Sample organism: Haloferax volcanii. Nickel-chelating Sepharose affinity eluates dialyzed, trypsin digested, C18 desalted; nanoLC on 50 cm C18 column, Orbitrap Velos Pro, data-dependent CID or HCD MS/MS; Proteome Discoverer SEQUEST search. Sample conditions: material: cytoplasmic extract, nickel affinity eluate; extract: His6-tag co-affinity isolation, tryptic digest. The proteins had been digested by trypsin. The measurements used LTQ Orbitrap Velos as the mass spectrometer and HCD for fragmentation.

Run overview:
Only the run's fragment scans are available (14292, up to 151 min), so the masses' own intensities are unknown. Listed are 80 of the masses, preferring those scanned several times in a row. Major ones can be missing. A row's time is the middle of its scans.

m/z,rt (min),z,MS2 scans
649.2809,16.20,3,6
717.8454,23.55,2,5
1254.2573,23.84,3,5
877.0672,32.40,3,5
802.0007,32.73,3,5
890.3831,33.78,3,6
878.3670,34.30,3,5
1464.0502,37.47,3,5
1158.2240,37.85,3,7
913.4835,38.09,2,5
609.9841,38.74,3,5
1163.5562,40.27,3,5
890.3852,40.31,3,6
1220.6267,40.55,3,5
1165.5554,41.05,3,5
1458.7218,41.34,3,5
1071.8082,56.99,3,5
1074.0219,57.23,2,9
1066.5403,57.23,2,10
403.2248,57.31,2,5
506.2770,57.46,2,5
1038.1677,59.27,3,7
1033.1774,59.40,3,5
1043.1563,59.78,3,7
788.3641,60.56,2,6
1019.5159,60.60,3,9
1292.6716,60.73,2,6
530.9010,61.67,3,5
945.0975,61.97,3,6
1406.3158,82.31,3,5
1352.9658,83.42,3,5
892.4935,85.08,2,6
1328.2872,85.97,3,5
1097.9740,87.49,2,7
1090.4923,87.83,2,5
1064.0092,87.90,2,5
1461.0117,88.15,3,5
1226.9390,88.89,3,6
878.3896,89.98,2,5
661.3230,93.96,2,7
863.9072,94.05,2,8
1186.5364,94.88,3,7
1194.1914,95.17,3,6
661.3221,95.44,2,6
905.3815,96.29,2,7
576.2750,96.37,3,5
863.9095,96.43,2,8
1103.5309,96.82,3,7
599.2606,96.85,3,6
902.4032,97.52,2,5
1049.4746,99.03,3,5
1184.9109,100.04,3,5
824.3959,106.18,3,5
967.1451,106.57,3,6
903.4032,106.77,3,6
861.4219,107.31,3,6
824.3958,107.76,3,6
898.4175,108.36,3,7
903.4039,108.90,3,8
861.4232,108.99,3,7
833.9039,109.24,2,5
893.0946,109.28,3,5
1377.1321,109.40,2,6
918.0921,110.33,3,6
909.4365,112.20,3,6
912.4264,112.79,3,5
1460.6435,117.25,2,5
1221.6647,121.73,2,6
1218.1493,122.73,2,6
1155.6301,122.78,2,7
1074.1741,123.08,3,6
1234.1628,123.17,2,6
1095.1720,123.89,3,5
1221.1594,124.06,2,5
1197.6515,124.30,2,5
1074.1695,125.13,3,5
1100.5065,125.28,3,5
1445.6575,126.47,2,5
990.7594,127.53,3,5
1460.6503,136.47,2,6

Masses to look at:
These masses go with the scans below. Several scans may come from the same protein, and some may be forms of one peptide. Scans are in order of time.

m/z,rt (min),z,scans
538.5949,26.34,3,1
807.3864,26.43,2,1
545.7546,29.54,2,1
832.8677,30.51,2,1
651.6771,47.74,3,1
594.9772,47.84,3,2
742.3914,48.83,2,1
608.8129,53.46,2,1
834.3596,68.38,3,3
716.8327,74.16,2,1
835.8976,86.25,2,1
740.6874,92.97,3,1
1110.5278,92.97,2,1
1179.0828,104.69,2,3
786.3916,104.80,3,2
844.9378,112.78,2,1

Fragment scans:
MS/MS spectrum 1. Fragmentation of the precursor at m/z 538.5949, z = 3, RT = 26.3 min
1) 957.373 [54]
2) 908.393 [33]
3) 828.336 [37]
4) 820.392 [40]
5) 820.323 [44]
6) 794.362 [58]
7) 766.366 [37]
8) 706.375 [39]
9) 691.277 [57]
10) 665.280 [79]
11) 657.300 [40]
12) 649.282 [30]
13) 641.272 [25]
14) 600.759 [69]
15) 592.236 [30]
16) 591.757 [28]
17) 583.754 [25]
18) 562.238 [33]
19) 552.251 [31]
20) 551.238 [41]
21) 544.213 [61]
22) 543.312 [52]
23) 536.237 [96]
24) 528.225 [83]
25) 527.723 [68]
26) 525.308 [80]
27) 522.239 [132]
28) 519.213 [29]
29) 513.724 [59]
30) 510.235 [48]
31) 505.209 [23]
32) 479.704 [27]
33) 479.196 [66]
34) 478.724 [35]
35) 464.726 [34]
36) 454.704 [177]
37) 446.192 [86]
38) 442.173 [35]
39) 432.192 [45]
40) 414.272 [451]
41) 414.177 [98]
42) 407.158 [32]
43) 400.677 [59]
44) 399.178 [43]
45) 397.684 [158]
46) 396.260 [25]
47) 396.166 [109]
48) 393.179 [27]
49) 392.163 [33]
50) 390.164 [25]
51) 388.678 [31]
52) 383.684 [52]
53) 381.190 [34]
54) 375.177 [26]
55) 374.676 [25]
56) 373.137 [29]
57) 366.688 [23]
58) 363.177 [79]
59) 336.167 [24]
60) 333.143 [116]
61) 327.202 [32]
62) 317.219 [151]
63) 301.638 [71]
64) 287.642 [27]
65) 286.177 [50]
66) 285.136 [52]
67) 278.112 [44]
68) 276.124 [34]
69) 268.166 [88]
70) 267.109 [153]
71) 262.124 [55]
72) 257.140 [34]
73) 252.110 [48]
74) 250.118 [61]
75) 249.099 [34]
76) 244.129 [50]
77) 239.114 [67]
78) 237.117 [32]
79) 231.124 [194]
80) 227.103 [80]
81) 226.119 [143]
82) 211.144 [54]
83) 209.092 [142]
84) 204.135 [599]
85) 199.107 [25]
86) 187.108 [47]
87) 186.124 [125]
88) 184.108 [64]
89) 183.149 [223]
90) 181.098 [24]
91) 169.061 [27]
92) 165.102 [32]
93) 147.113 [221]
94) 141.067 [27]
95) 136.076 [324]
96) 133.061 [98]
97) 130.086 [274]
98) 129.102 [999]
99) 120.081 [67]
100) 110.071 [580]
Fragment ions: y1 +K = 147.113; y2 +G = 204.135; y3 +L = 317.219; y4 +P = 414.272; y5 +E = 543.312; y6 +Y = 706.375; b2 +DK = 244.129; b3 +H = 381.190; b4 +E = 510.235; b5 +F = 657.300; b6 +H = 794.362; b6 2+ = 397.684; b7 +N = 908.393; b7 2+ = 454.704; b8 2+ +Y = 536.237; b9 2+ +E = 600.759; b10 2+ +P = 649.282; y1-H2O = 129.102; y1-NH3 = 130.086; y2-H2O = 186.124; y2-NH3 = 187.108; y4-H2O = 396.260; y5-H2O = 525.308; b2-H2O = 226.119; b2-NH3 = 227.103; b3-H2O = 363.177; b6-H2O 2+ = 388.678; b7-NH3 2+ = 446.192; b8-NH3 2+ = 527.723; b9-H2O 2+ = 591.757; b9-NH3 2+ = 592.236; a6 = 766.366; int. PL-CO = 183.149; int. PL = 211.144; int. HE-CO = 239.114; int. HE-H2O = 249.099; int. NY-CO = 250.118; int. HN = 252.110; int. FH-CO = 257.140; int. HE = 267.109; int. PLG = 268.166; int. NY = 278.112; int. FH = 285.136; int. YEP = 390.164; int. HEF-H2O = 396.166; int. FHN = 399.178; int. NYE = 407.158; int. HEF = 414.177; int. EFHN = 528.225; int. HNYE = 544.213; int. HEFH = 551.238; int. FHNY = 562.238; imm(H) = 110.071; imm(F) = 120.081; imm(Y) = 136.076
Possible sequences:
#1 DKHEFHNYEPLGK	0.99
Source protein: Large ribosomal subunit protein uL15 (rpl15, A0A6C0UYD0)

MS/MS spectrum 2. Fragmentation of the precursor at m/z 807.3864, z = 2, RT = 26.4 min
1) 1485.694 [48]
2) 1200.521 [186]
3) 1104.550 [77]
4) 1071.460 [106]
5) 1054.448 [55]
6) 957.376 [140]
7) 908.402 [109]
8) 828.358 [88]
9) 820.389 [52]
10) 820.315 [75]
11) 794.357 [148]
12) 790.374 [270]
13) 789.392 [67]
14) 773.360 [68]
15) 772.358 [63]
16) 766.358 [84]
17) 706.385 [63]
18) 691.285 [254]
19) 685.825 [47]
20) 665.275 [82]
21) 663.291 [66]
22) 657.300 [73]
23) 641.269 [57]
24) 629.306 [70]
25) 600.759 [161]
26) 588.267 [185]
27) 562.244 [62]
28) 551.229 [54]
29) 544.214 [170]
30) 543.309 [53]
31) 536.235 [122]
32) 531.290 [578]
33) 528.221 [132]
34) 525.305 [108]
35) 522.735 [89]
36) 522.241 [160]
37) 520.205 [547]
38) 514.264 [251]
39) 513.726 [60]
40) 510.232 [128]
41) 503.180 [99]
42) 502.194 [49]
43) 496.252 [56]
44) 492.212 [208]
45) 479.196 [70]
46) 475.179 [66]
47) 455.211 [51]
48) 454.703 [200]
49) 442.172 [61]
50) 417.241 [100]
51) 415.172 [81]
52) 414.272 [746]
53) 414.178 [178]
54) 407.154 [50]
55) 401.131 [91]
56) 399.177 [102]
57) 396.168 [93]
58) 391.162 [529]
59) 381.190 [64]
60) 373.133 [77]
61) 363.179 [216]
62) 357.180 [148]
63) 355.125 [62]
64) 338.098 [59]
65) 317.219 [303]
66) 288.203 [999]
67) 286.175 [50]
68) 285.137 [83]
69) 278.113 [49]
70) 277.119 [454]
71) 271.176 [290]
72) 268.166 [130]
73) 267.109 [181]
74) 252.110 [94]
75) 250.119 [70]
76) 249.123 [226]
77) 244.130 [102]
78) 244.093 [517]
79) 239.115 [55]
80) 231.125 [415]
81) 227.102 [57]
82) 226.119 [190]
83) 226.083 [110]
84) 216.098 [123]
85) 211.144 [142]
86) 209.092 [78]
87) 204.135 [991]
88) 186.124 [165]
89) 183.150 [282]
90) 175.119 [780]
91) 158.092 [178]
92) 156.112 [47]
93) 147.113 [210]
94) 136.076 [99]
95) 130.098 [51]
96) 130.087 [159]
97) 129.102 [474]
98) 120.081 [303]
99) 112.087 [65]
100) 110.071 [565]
The same neutral mass as scan 1, at another charge and at about the same time. The peaks in common include scan 1's b8 2+, b9 2+, y1, y2, y3, y4, y5 and y6.
Fragment ions: y1 +K = 147.113; y2 +G = 204.135; y3 +L = 317.219; y4 +P = 414.272; y5 +E = 543.309; y6 +Y = 706.385; y9 +FHN = 1104.550; y11 2+ +HE = 685.825; b2 +DK = 244.130; b3 +H = 381.190; b4 +E = 510.232; b5 +F = 657.300; b6 +H = 794.357; b7 +N = 908.402; b7 2+ = 454.703; b8 +Y = 1071.460; b8 2+ = 536.235; b9 +E = 1200.521; b9 2+ = 600.759; y1-H2O = 129.102; y1-NH3 = 130.087; y2-H2O = 186.124; y5-H2O = 525.305; b2-H2O = 226.119; b2-NH3 = 227.102; b3-H2O = 363.179; b8-NH3 = 1054.448; a5 = 629.306; int. PLG = 268.166; int. HEF-H2O = 396.168; int. FHN = 399.177; int. NYE = 407.154; int. HEF = 414.178; int. HNY = 415.172; int. EFHN = 528.221; int. HNYE = 544.214; int. FHNY = 562.244; imm(H) = 110.071; imm(F) = 120.081; imm(Y) = 136.076
Possible sequences:
#1 DKHEFHNYEPLGK	0.99
Source protein: Large ribosomal subunit protein uL15 (rpl15, A0A6C0UYD0)

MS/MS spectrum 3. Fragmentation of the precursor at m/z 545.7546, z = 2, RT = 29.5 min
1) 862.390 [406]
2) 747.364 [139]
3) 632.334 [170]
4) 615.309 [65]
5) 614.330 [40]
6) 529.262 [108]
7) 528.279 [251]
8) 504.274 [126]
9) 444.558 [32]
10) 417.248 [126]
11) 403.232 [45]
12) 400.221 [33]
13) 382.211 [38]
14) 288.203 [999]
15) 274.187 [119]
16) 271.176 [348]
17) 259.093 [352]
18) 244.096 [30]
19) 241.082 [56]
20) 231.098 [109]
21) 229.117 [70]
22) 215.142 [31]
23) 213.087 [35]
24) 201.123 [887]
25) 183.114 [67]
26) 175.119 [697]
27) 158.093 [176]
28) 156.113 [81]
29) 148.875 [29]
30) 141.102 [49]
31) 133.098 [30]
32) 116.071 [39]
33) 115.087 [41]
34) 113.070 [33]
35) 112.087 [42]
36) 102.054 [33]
Fragment ions: y1 +R = 175.119; y2 +V = 274.187; y3 +E = 403.232; y4 +T = 504.274; y5 +Q = 632.334; y6 +D = 747.364; y7 +D = 862.390; b2 +DL = 229.117; y1-NH3 = 158.093; y5-H2O = 614.330; y5-NH3 = 615.309; a2 = 201.123; int. TE-H2O = 213.087; int. TE = 231.098; imm(E) = 102.054; imm(R-NH3) = 112.087
Possible sequences:
#1 DLDDQTEVR	0.99
Source protein: HTH domain protein (HVO_C0081, D4H0G1)

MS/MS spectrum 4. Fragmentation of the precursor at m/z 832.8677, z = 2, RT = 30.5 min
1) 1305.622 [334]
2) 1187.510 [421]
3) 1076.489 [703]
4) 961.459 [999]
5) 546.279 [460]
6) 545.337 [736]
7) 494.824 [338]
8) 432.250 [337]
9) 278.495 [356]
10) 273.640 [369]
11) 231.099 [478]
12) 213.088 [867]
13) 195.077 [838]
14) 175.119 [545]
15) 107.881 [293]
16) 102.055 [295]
Fragment ions: y1 +R = 175.119; y3 +KE = 432.250; y4 +L = 545.337; y8 = 961.459; y9 +D = 1076.489; b2 +[Acetyl]-ST = 231.099; y10-NH3 = 1187.510; b2-H2O = 213.088; a1 = 102.055
Possible sequences:
#1 [Acetyl]-STETQDGEDDLKER	0.90
Source protein: NifU family protein (FQA18_19100, A0A558FRJ8)

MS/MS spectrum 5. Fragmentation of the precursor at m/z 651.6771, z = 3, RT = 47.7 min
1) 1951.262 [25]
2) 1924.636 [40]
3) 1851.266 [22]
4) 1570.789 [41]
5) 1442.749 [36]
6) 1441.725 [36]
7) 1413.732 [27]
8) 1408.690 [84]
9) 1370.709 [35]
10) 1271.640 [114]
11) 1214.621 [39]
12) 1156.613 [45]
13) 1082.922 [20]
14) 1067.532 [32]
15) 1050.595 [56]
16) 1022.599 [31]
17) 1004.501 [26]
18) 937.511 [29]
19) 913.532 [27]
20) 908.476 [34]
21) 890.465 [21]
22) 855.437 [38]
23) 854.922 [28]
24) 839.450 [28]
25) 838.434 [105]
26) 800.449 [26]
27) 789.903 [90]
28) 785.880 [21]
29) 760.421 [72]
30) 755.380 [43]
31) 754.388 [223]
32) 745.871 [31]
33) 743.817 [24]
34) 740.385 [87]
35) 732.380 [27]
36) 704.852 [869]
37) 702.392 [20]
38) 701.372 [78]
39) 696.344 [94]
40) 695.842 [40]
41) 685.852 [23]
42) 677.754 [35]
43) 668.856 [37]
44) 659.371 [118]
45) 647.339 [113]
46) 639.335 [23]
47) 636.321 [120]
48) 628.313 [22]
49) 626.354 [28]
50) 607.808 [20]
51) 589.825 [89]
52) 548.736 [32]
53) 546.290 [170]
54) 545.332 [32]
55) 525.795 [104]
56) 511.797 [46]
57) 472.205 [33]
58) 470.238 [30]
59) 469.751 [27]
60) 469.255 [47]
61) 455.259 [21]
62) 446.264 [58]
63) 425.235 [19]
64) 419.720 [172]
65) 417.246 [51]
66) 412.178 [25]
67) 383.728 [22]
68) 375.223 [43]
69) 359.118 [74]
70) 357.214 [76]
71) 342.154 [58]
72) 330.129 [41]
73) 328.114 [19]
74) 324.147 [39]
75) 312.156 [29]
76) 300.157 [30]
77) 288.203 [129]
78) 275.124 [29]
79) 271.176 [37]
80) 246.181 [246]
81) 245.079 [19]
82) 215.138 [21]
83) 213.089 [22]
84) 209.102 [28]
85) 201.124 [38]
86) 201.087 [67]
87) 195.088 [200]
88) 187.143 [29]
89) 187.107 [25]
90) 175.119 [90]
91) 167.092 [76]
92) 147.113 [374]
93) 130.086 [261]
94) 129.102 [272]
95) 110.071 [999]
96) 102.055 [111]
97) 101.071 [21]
Fragment ions: y1 +K = 147.113; y2 +V = 246.181; y3 +E = 375.223; y4 +A = 446.264; y5 +V = 545.332; y16 2+ = 908.476; b2 +HG = 195.088; b3 +F = 342.154; b5 +KR = 626.354; b7 +PD = 838.434; b7 2+ = 419.720; b8 +V = 937.511; b8 2+ = 469.255; b9 +L = 1050.595; b9 2+ = 525.795; b10 2+ +Q = 589.825; b11 2+ +D = 647.339; b12 +D = 1408.690; b12 2+ = 704.852; b13 2+ +V = 754.388; b14 2+ +A = 789.903; y1-H2O = 129.102; y1-NH3 = 130.086; y3-H2O = 357.214; b3-H2O = 324.147; b12-H2O 2+ = 695.842; b12-NH3 2+ = 696.344; b13-NH3 2+ = 745.871; a2 = 167.092; int. AE = 201.087; int. PD = 213.089; int. VAE = 300.157; int. PDV = 312.156; int. DDV = 330.129; int. QDD = 359.118; int. LQDD = 472.205; imm(Q) = 101.071; imm(E) = 102.055; imm(H) = 110.071
Possible sequences:
#1 HGFKRPDVLQDDVAEVK	0.99
Source protein: Large ribosomal subunit protein uL15 (rpl15, A0A6C0UYD0)

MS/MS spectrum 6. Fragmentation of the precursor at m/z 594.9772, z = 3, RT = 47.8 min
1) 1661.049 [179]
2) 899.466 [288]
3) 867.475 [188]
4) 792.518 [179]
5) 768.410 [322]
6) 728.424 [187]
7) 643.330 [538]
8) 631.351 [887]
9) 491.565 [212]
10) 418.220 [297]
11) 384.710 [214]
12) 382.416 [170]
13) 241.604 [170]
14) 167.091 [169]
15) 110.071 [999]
Fragment ions: y7 = 631.351; y8 +H = 768.410; y8 2+ = 384.710; b3 +RNF = 418.220; b5 +PQ = 643.330; imm(H) = 110.071
Possible sequences:
#1 RNFPQIQMHGGSAAIR	0.90
Source protein: NifU family protein (FQA18_19100, A0A558FRJ8)

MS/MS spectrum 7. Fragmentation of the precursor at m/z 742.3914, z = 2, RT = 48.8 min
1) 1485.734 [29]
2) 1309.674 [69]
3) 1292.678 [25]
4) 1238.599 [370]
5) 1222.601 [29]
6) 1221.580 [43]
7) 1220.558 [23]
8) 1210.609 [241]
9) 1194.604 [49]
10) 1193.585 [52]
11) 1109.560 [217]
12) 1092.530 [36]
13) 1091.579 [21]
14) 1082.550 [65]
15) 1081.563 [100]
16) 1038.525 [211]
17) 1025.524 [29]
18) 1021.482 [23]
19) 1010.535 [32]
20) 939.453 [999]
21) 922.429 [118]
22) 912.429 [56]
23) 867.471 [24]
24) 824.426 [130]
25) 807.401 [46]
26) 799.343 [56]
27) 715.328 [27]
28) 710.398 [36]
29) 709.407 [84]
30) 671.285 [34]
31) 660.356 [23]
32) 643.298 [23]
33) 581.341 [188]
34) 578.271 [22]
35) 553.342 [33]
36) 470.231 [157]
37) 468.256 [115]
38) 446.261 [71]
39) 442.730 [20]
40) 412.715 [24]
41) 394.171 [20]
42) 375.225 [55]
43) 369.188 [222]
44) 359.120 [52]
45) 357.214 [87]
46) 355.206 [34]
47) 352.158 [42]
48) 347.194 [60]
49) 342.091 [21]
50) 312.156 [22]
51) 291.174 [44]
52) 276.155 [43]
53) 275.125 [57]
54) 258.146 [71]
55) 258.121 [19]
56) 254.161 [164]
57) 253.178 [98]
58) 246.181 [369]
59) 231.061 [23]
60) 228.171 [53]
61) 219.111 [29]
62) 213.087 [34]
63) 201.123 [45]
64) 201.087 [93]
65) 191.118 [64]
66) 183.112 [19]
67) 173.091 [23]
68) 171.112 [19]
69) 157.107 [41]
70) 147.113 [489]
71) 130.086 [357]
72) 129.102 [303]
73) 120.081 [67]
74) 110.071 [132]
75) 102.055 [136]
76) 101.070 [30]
Compared with scan 5, this peptide measures about 469.24 Da lighter. The peaks in common include scan 5's y1, y2, y3 and y4. Moved by the same mass, divided by the ion's charge: that scan's b7 to 369.188 (b3 here), b9 to 581.341 (b5 here), b10 2+ to 355.206 (b6 2+ here), b11 2+ to 412.715 (b7 2+ here), b12 to 939.453 (b8 here).
Fragment ions: y1 +K = 147.113; y2 +V = 246.181; y3 +E = 375.225; y4 +A = 446.261; y6 +DV = 660.356; b2 +RP = 254.161; b3 +D = 369.188; b4 +V = 468.256; b5 +L = 581.341; b6 +Q = 709.407; b6 2+ = 355.206; b7 +D = 824.426; b7 2+ = 412.715; b8 +D = 939.453; b8 2+ = 470.231; b9 +V = 1038.525; b10 +A = 1109.560; b11 +E = 1238.599; y1-H2O = 129.102; y1-NH3 = 130.086; y2-H2O = 228.171; y3-H2O = 357.214; y12-H2O = 1309.674; b3-NH3 = 352.158; b7-NH3 = 807.401; b8-NH3 = 922.429; b10-NH3 = 1092.530; b11-NH3 = 1221.580; a5 = 553.342; a10 = 1081.563; a11 = 1210.609; int. VA = 171.112; int. AE-CO = 173.091; int. AE = 201.087; int. PD = 213.087; int. DD = 231.061; int. PDV = 312.156; int. QDD = 359.120; imm(Q) = 101.070; imm(E) = 102.055
Possible sequences:
#1 RPDVLQDDVAEVK	0.99
Source protein: Large ribosomal subunit protein uL15 (rpl15, A0A6C0UYD0)

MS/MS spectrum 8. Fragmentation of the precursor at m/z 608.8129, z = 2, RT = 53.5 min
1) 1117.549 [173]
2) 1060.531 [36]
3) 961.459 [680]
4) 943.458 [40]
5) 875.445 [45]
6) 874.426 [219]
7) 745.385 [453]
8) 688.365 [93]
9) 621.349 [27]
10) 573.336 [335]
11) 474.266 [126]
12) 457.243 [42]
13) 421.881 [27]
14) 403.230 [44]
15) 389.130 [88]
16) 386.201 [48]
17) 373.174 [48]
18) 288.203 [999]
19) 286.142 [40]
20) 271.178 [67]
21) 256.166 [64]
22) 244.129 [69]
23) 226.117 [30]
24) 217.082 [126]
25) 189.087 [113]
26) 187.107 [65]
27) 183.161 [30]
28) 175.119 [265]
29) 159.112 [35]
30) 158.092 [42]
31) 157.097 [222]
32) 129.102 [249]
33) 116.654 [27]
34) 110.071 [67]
Fragment ions: y1 +R = 175.119; y2 +L = 288.203; y3 +D = 403.230; y4 +A = 474.266; y5 +V = 573.336; y6 +D = 688.365; y7 +G = 745.385; y8 +E = 874.426; y9 +S = 961.459; y10 +V = 1060.531; y11 +G = 1117.549; b2 +VG = 157.097; b3 +V = 256.166; y1-NH3 = 158.092; y2-NH3 = 271.178; y3-NH3 = 386.201; y4-NH3 = 457.243; a2 = 129.102; int. VS-CO = 159.112; int. VS = 187.107; int. SE-CO = 189.087; int. SE = 217.082; int. GVS-H2O = 226.117; int. GVS = 244.129; int. DVA = 286.142; int. GVSE = 373.174; int. SEGD = 389.130
Possible sequences:
#1 VGVSEGDVADLR	0.99
Source protein: HTH domain protein (HVO_C0081, D4H0G1)

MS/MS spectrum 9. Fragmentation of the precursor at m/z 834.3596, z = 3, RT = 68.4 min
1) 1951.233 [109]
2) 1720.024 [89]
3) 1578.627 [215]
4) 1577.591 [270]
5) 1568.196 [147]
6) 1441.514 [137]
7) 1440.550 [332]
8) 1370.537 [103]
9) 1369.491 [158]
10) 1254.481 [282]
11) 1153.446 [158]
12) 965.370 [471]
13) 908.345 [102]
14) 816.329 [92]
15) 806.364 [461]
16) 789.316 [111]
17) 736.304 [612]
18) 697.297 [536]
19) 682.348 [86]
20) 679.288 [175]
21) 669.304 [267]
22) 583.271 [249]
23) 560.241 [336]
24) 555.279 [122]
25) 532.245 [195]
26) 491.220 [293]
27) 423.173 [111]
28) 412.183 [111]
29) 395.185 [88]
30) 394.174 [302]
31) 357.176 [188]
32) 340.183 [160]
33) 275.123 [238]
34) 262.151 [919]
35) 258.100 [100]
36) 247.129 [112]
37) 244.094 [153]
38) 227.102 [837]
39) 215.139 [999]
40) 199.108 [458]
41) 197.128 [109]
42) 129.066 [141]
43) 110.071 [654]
Fragment ions: y2 +SR = 262.151; y5 +GGD = 491.220; y7 +GM = 679.288; y8 +G = 736.304; y10 +GD = 908.345; y11 +G = 965.370; y13 +GM = 1153.446; y14 +T = 1254.481; y15 +D = 1369.491; y16 +A = 1440.550; y17 +H = 1577.591; y17 2+ = 789.316; b3 +EIP = 340.183; a2 = 215.139; int. PE-CO = 199.108; int. PE = 227.102; int. NE = 244.094; int. EIN = 357.176; int. PEINE = 583.271; imm(H) = 110.071
Possible sequences:
#1 EIPEINEVHADTGMGGDGGMGGDSR	0.98
Source protein: NifU family protein (FQA18_19100, A0A558FRJ8)

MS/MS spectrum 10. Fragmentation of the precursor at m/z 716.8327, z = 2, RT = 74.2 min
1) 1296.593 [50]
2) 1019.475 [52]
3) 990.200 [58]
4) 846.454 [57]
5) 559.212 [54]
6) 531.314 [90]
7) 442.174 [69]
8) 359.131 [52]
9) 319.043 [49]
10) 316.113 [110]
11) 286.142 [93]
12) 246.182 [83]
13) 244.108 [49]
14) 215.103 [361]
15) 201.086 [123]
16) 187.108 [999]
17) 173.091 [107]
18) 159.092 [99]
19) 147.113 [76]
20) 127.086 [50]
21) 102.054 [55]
Fragment ions: y1 +K = 147.113; y2 +V = 246.182; y5 +ADV = 531.314; b2 +DV = 215.103; b3 +A = 286.142; a2 = 187.108; int. AE-CO = 173.091; int. AE = 201.086; int. GW = 244.108; int. AED = 316.113; imm(E) = 102.054; imm(W) = 159.092
Possible sequences:
#1 DVAEDGWEADVVK	0.90
Source protein: Large ribosomal subunit protein uL15 (rpl15, A0A6C0UYD0)

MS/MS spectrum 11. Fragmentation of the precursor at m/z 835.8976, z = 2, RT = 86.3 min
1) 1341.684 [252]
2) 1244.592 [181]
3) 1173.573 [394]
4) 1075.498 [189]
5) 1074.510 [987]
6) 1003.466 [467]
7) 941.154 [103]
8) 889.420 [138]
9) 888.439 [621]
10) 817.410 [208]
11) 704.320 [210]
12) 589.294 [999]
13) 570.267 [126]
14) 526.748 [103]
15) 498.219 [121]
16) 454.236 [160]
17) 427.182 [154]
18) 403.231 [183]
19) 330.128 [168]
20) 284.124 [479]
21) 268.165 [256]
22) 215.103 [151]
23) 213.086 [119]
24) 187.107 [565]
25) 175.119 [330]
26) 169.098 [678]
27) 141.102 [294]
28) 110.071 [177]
Fragment ions: y1 +R = 175.119; y3 +VE = 403.231; y5 +GE = 589.294; y6 +D = 704.320; y7 +L = 817.410; y8 +A = 888.439; y9 +D = 1003.466; y10 +A = 1074.510; y11 +V = 1173.573; b2 +DV = 215.103; b3 +D = 330.128; b4 +P = 427.182; b5 +A = 498.219; a2 = 187.107; int. PA-CO = 141.102; int. PA = 169.098; int. DP = 213.086; int. PAV = 268.165; int. DPA = 284.124
Possible sequences:
#1 DVDPAVADALDGEVER	0.99
Source protein: Serine hydroxymethyltransferase (glyA1, D4GXG2)

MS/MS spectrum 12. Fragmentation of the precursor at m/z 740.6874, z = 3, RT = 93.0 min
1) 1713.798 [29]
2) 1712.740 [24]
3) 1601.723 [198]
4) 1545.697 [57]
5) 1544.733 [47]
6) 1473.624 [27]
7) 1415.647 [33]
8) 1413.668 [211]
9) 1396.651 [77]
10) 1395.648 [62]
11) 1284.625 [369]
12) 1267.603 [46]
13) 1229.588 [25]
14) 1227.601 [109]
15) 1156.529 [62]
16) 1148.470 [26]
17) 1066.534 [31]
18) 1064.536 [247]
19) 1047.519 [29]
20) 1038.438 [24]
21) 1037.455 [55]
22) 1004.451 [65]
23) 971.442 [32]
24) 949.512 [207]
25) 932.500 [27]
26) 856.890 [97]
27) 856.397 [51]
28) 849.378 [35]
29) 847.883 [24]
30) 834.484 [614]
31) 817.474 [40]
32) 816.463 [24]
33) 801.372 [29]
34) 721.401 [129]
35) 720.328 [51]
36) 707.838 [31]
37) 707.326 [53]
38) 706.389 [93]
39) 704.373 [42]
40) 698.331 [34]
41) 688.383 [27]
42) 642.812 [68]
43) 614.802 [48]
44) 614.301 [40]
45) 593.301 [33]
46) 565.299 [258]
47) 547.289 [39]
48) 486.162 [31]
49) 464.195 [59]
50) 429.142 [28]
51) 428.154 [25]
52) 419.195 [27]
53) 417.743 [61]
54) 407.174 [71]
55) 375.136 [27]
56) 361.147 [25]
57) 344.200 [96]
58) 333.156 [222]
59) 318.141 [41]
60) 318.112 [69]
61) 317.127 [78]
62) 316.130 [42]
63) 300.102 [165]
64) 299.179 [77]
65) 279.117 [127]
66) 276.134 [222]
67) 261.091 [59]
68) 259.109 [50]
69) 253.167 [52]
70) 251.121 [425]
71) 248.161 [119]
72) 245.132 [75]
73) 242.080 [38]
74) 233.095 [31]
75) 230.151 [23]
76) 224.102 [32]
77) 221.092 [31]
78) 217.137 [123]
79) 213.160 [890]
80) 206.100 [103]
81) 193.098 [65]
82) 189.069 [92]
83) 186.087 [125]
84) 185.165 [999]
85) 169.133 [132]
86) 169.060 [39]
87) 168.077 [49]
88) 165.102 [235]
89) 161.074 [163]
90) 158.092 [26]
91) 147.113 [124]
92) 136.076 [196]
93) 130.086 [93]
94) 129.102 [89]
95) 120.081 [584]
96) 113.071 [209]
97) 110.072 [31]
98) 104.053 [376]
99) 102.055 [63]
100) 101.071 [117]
Fragment ions: y1 +K = 147.113; y2 +T = 248.161; y5 +PGY = 565.299; y6 +R = 721.401; y7 +I = 834.484; y7 2+ = 417.743; y8 +D = 949.512; y9 +D = 1064.536; y10 +Y = 1227.601; y10 2+ = 614.301; y11 +G = 1284.625; y11 2+ = 642.812; y12 +E = 1413.668; y14 +GM = 1601.723; y14 2+ = 801.372; y17 2+ +MFQ = 1004.451; b2 +VL = 213.160; b3 +M = 344.200; b10 = 1156.529; y1-H2O = 129.102; y1-NH3 = 130.086; y2-H2O = 230.151; y5-H2O = 547.289; y6-NH3 = 704.373; y7-H2O = 816.463; y9-NH3 = 1047.519; y11-NH3 = 1267.603; y12-H2O = 1395.648; y12-NH3 = 1396.651; y12-H2O 2+ = 698.331; y15-NH3 = 1712.740; y15-H2O 2+ = 856.397; y15-NH3 2+ = 856.890; a2 = 185.165; int. QG-CO = 158.092; int. GM-CO = 161.074; int. QG = 186.087; int. GM = 189.069; int. GY-CO = 193.098; int. LM-CO = 217.137; int. GY = 221.092; int. ME-CO = 233.095; int. LM = 245.132; int. MF-CO = 251.121; int. ME = 261.091; int. FQ = 276.134; int. MF = 279.117; int. GME-H2O = 300.102; int. QGM = 317.127; int. GME = 318.112; int. FQG = 333.156; int. GMEG = 375.136; int. MFQ = 407.174; int. PGYT = 419.195; int. MFQG = 464.195; imm(Q) = 101.071; imm(E) = 102.055; imm(M) = 104.053; imm(F) = 120.081; imm(Y) = 136.076; y10 2+ isotope = 614.802
Possible sequences:
#1 VLMFQGMEGYDDIRPGYTK	0.99
Source protein: Anthranilate phosphoribosyltransferase (JK351_08275, A0A8T5CB29)

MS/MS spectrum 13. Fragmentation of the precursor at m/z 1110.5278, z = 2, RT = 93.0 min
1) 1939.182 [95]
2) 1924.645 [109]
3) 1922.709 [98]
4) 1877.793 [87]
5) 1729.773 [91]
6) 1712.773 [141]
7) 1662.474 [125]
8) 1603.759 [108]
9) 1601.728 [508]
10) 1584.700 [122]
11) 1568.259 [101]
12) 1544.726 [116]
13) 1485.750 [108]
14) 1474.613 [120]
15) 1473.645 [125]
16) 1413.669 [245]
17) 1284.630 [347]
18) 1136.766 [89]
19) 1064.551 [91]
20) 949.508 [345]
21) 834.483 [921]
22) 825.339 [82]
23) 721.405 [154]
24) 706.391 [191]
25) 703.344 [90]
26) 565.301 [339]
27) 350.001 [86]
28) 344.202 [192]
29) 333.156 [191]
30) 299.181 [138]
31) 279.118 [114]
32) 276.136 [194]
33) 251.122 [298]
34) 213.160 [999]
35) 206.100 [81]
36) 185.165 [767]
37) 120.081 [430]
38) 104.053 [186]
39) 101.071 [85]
Same neutral mass as scan 12, at another charge and at about the same time. The peaks in common include scan 12's y5, y6, y7, y8, y9, y11, y12 and y14.
Fragment ions: y5 = 565.301; y6 +R = 721.405; y7 +I = 834.483; y8 +D = 949.508; y9 +D = 1064.551; y11 +GY = 1284.630; y12 +E = 1413.669; y13 +M = 1544.726; y14 +G = 1601.728; y15 +Q = 1729.773; b2 +VL = 213.160; b3 +M = 344.202; y14-NH3 = 1584.700; y15-NH3 = 1712.773; a2 = 185.165; int. MF-CO = 251.122; int. FQ = 276.136; int. MF = 279.118; int. FQG = 333.156; imm(Q) = 101.071; imm(M) = 104.053; imm(F) = 120.081
Possible sequences:
#1 VLMFQGMEGYDDIRPGYTK	0.99
Source protein: Anthranilate phosphoribosyltransferase (JK351_08275, A0A8T5CB29)

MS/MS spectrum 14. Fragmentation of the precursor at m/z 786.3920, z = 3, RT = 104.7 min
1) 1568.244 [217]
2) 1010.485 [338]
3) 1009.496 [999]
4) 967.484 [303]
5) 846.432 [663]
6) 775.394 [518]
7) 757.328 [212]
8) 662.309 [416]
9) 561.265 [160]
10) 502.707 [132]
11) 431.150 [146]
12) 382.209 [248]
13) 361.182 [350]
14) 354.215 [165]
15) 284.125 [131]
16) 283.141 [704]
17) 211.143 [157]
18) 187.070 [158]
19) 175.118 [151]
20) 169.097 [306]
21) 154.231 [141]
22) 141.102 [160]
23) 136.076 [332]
Fragment ions: y1 +R = 175.118; y3 +GE = 361.182; y5 +AE = 561.265; y6 +T = 662.309; y7 +L = 775.394; y8 +A = 846.432; y9 +Y = 1009.496; b8 = 757.328; int. AP-CO = 141.102; int. AP = 169.097; int. GE = 187.070; int. PI = 211.143; int. PAN = 283.141; int. PANV = 382.209; imm(Y) = 136.076
Possible sequences:
#1 VGEEDVGAPIPANVYALTAEGER	0.90
Source protein: HTH domain protein (HVO_C0081, D4H0G1)

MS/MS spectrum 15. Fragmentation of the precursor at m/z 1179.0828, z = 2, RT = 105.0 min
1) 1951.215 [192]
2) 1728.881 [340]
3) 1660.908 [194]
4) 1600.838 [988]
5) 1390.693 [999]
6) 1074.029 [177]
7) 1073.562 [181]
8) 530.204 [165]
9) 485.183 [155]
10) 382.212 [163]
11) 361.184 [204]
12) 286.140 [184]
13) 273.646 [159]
Fragment ions: y3 +GER = 361.184; y13 = 1390.693; y15 +PI = 1600.838; y17 +GA = 1728.881; b3 +VGE = 286.140; b5 +ED = 530.204
Possible sequences:
#1 VGEEDVGAPIPANVYALTAEGER	0.90
Source protein: HTH domain protein (HVO_C0081, D4H0G1)

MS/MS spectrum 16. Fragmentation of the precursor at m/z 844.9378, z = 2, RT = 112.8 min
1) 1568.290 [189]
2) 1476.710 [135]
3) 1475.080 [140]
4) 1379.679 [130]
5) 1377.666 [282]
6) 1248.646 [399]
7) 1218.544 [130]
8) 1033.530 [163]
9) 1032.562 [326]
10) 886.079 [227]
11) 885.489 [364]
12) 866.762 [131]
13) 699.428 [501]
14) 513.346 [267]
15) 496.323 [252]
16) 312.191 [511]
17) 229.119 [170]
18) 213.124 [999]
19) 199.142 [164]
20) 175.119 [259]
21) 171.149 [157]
Fragment ions: y1 +R = 175.119; y4 +PLK = 513.346; y5 +W = 699.428; y7 +GE = 885.489; y8 +F = 1032.562; y10 +SE = 1248.646; y11 +E = 1377.666; b2 +[Acetyl]-AV = 213.124; b3 +V = 312.191; y4-NH3 = 496.323; int. VV-CO = 171.149; int. VV = 199.142; int. VE = 229.119
Possible sequences:
#1 [Acetyl]-AVVESEFGEWPLKR	0.99
Source protein: Anthranilate phosphoribosyltransferase (JK351_08275, A0A8T5CB29)

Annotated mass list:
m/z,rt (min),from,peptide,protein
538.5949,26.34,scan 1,DKHEFHNYEPLGK,rpl15
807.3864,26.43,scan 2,DKHEFHNYEPLGK,rpl15
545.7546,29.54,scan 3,DLDDQTEVR,HTH domain protein (D4H0G1)
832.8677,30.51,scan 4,[Acetyl]-STETQDGEDDLKER,NifU family protein (A0A558FRJ8)
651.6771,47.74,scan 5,HGFKRPDVLQDDVAEVK,rpl15
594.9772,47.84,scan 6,RNFPQIQMHGGSAAIR,NifU family protein (A0A558FRJ8)
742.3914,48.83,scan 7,RPDVLQDDVAEVK,rpl15
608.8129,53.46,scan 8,VGVSEGDVADLR,HTH domain protein (D4H0G1)
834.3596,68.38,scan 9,EIPEINEVHADTGMGGDGGMGGDSR,NifU family protein (A0A558FRJ8)
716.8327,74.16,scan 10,DVAEDGWEADVVK,rpl15
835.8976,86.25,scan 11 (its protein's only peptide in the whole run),DVDPAVADALDGEVER,glyA1 (rests on one peptide)
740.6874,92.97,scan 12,VLMFQGMEGYDDIRPGYTK,Anthranilate phosphoribosyltransferase (A0A8T5CB29)
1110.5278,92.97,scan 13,VLMFQGMEGYDDIRPGYTK,Anthranilate phosphoribosyltransferase (A0A8T5CB29)
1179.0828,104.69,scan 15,VGEEDVGAPIPANVYALTAEGER,HTH domain protein (D4H0G1)
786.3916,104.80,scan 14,VGEEDVGAPIPANVYALTAEGER,HTH domain protein (D4H0G1)
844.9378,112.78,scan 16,[Acetyl]-AVVESEFGEWPLKR,Anthranilate phosphoribosyltransferase (A0A8T5CB29)

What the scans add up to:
- Scans 1, 2, 5, 7 and 10: 4 peptides of Large ribosomal subunit protein uL15 (rpl15, A0A6C0UYD0). These scans cover residues 37-66 and 96-108 of its 165 residues.
- Scans 3, 8, 14 and 15: 3 peptides of HTH domain protein (HVO_C0081, D4H0G1). These scans cover residues 55-77 and 81-101 of its 184 residues.
- Scans 4, 6 and 9: 3 peptides of NifU family protein (FQA18_19100, A0A558FRJ8). These scans cover residues 2-15, 22-37 and 74-98 of its 125 residues.
- Scans 12, 13 and 16: 2 peptides of Anthranilate phosphoribosyltransferase (JK351_08275, A0A8T5CB29). These scans cover residues 2-15 and 235-253 of its 360 residues.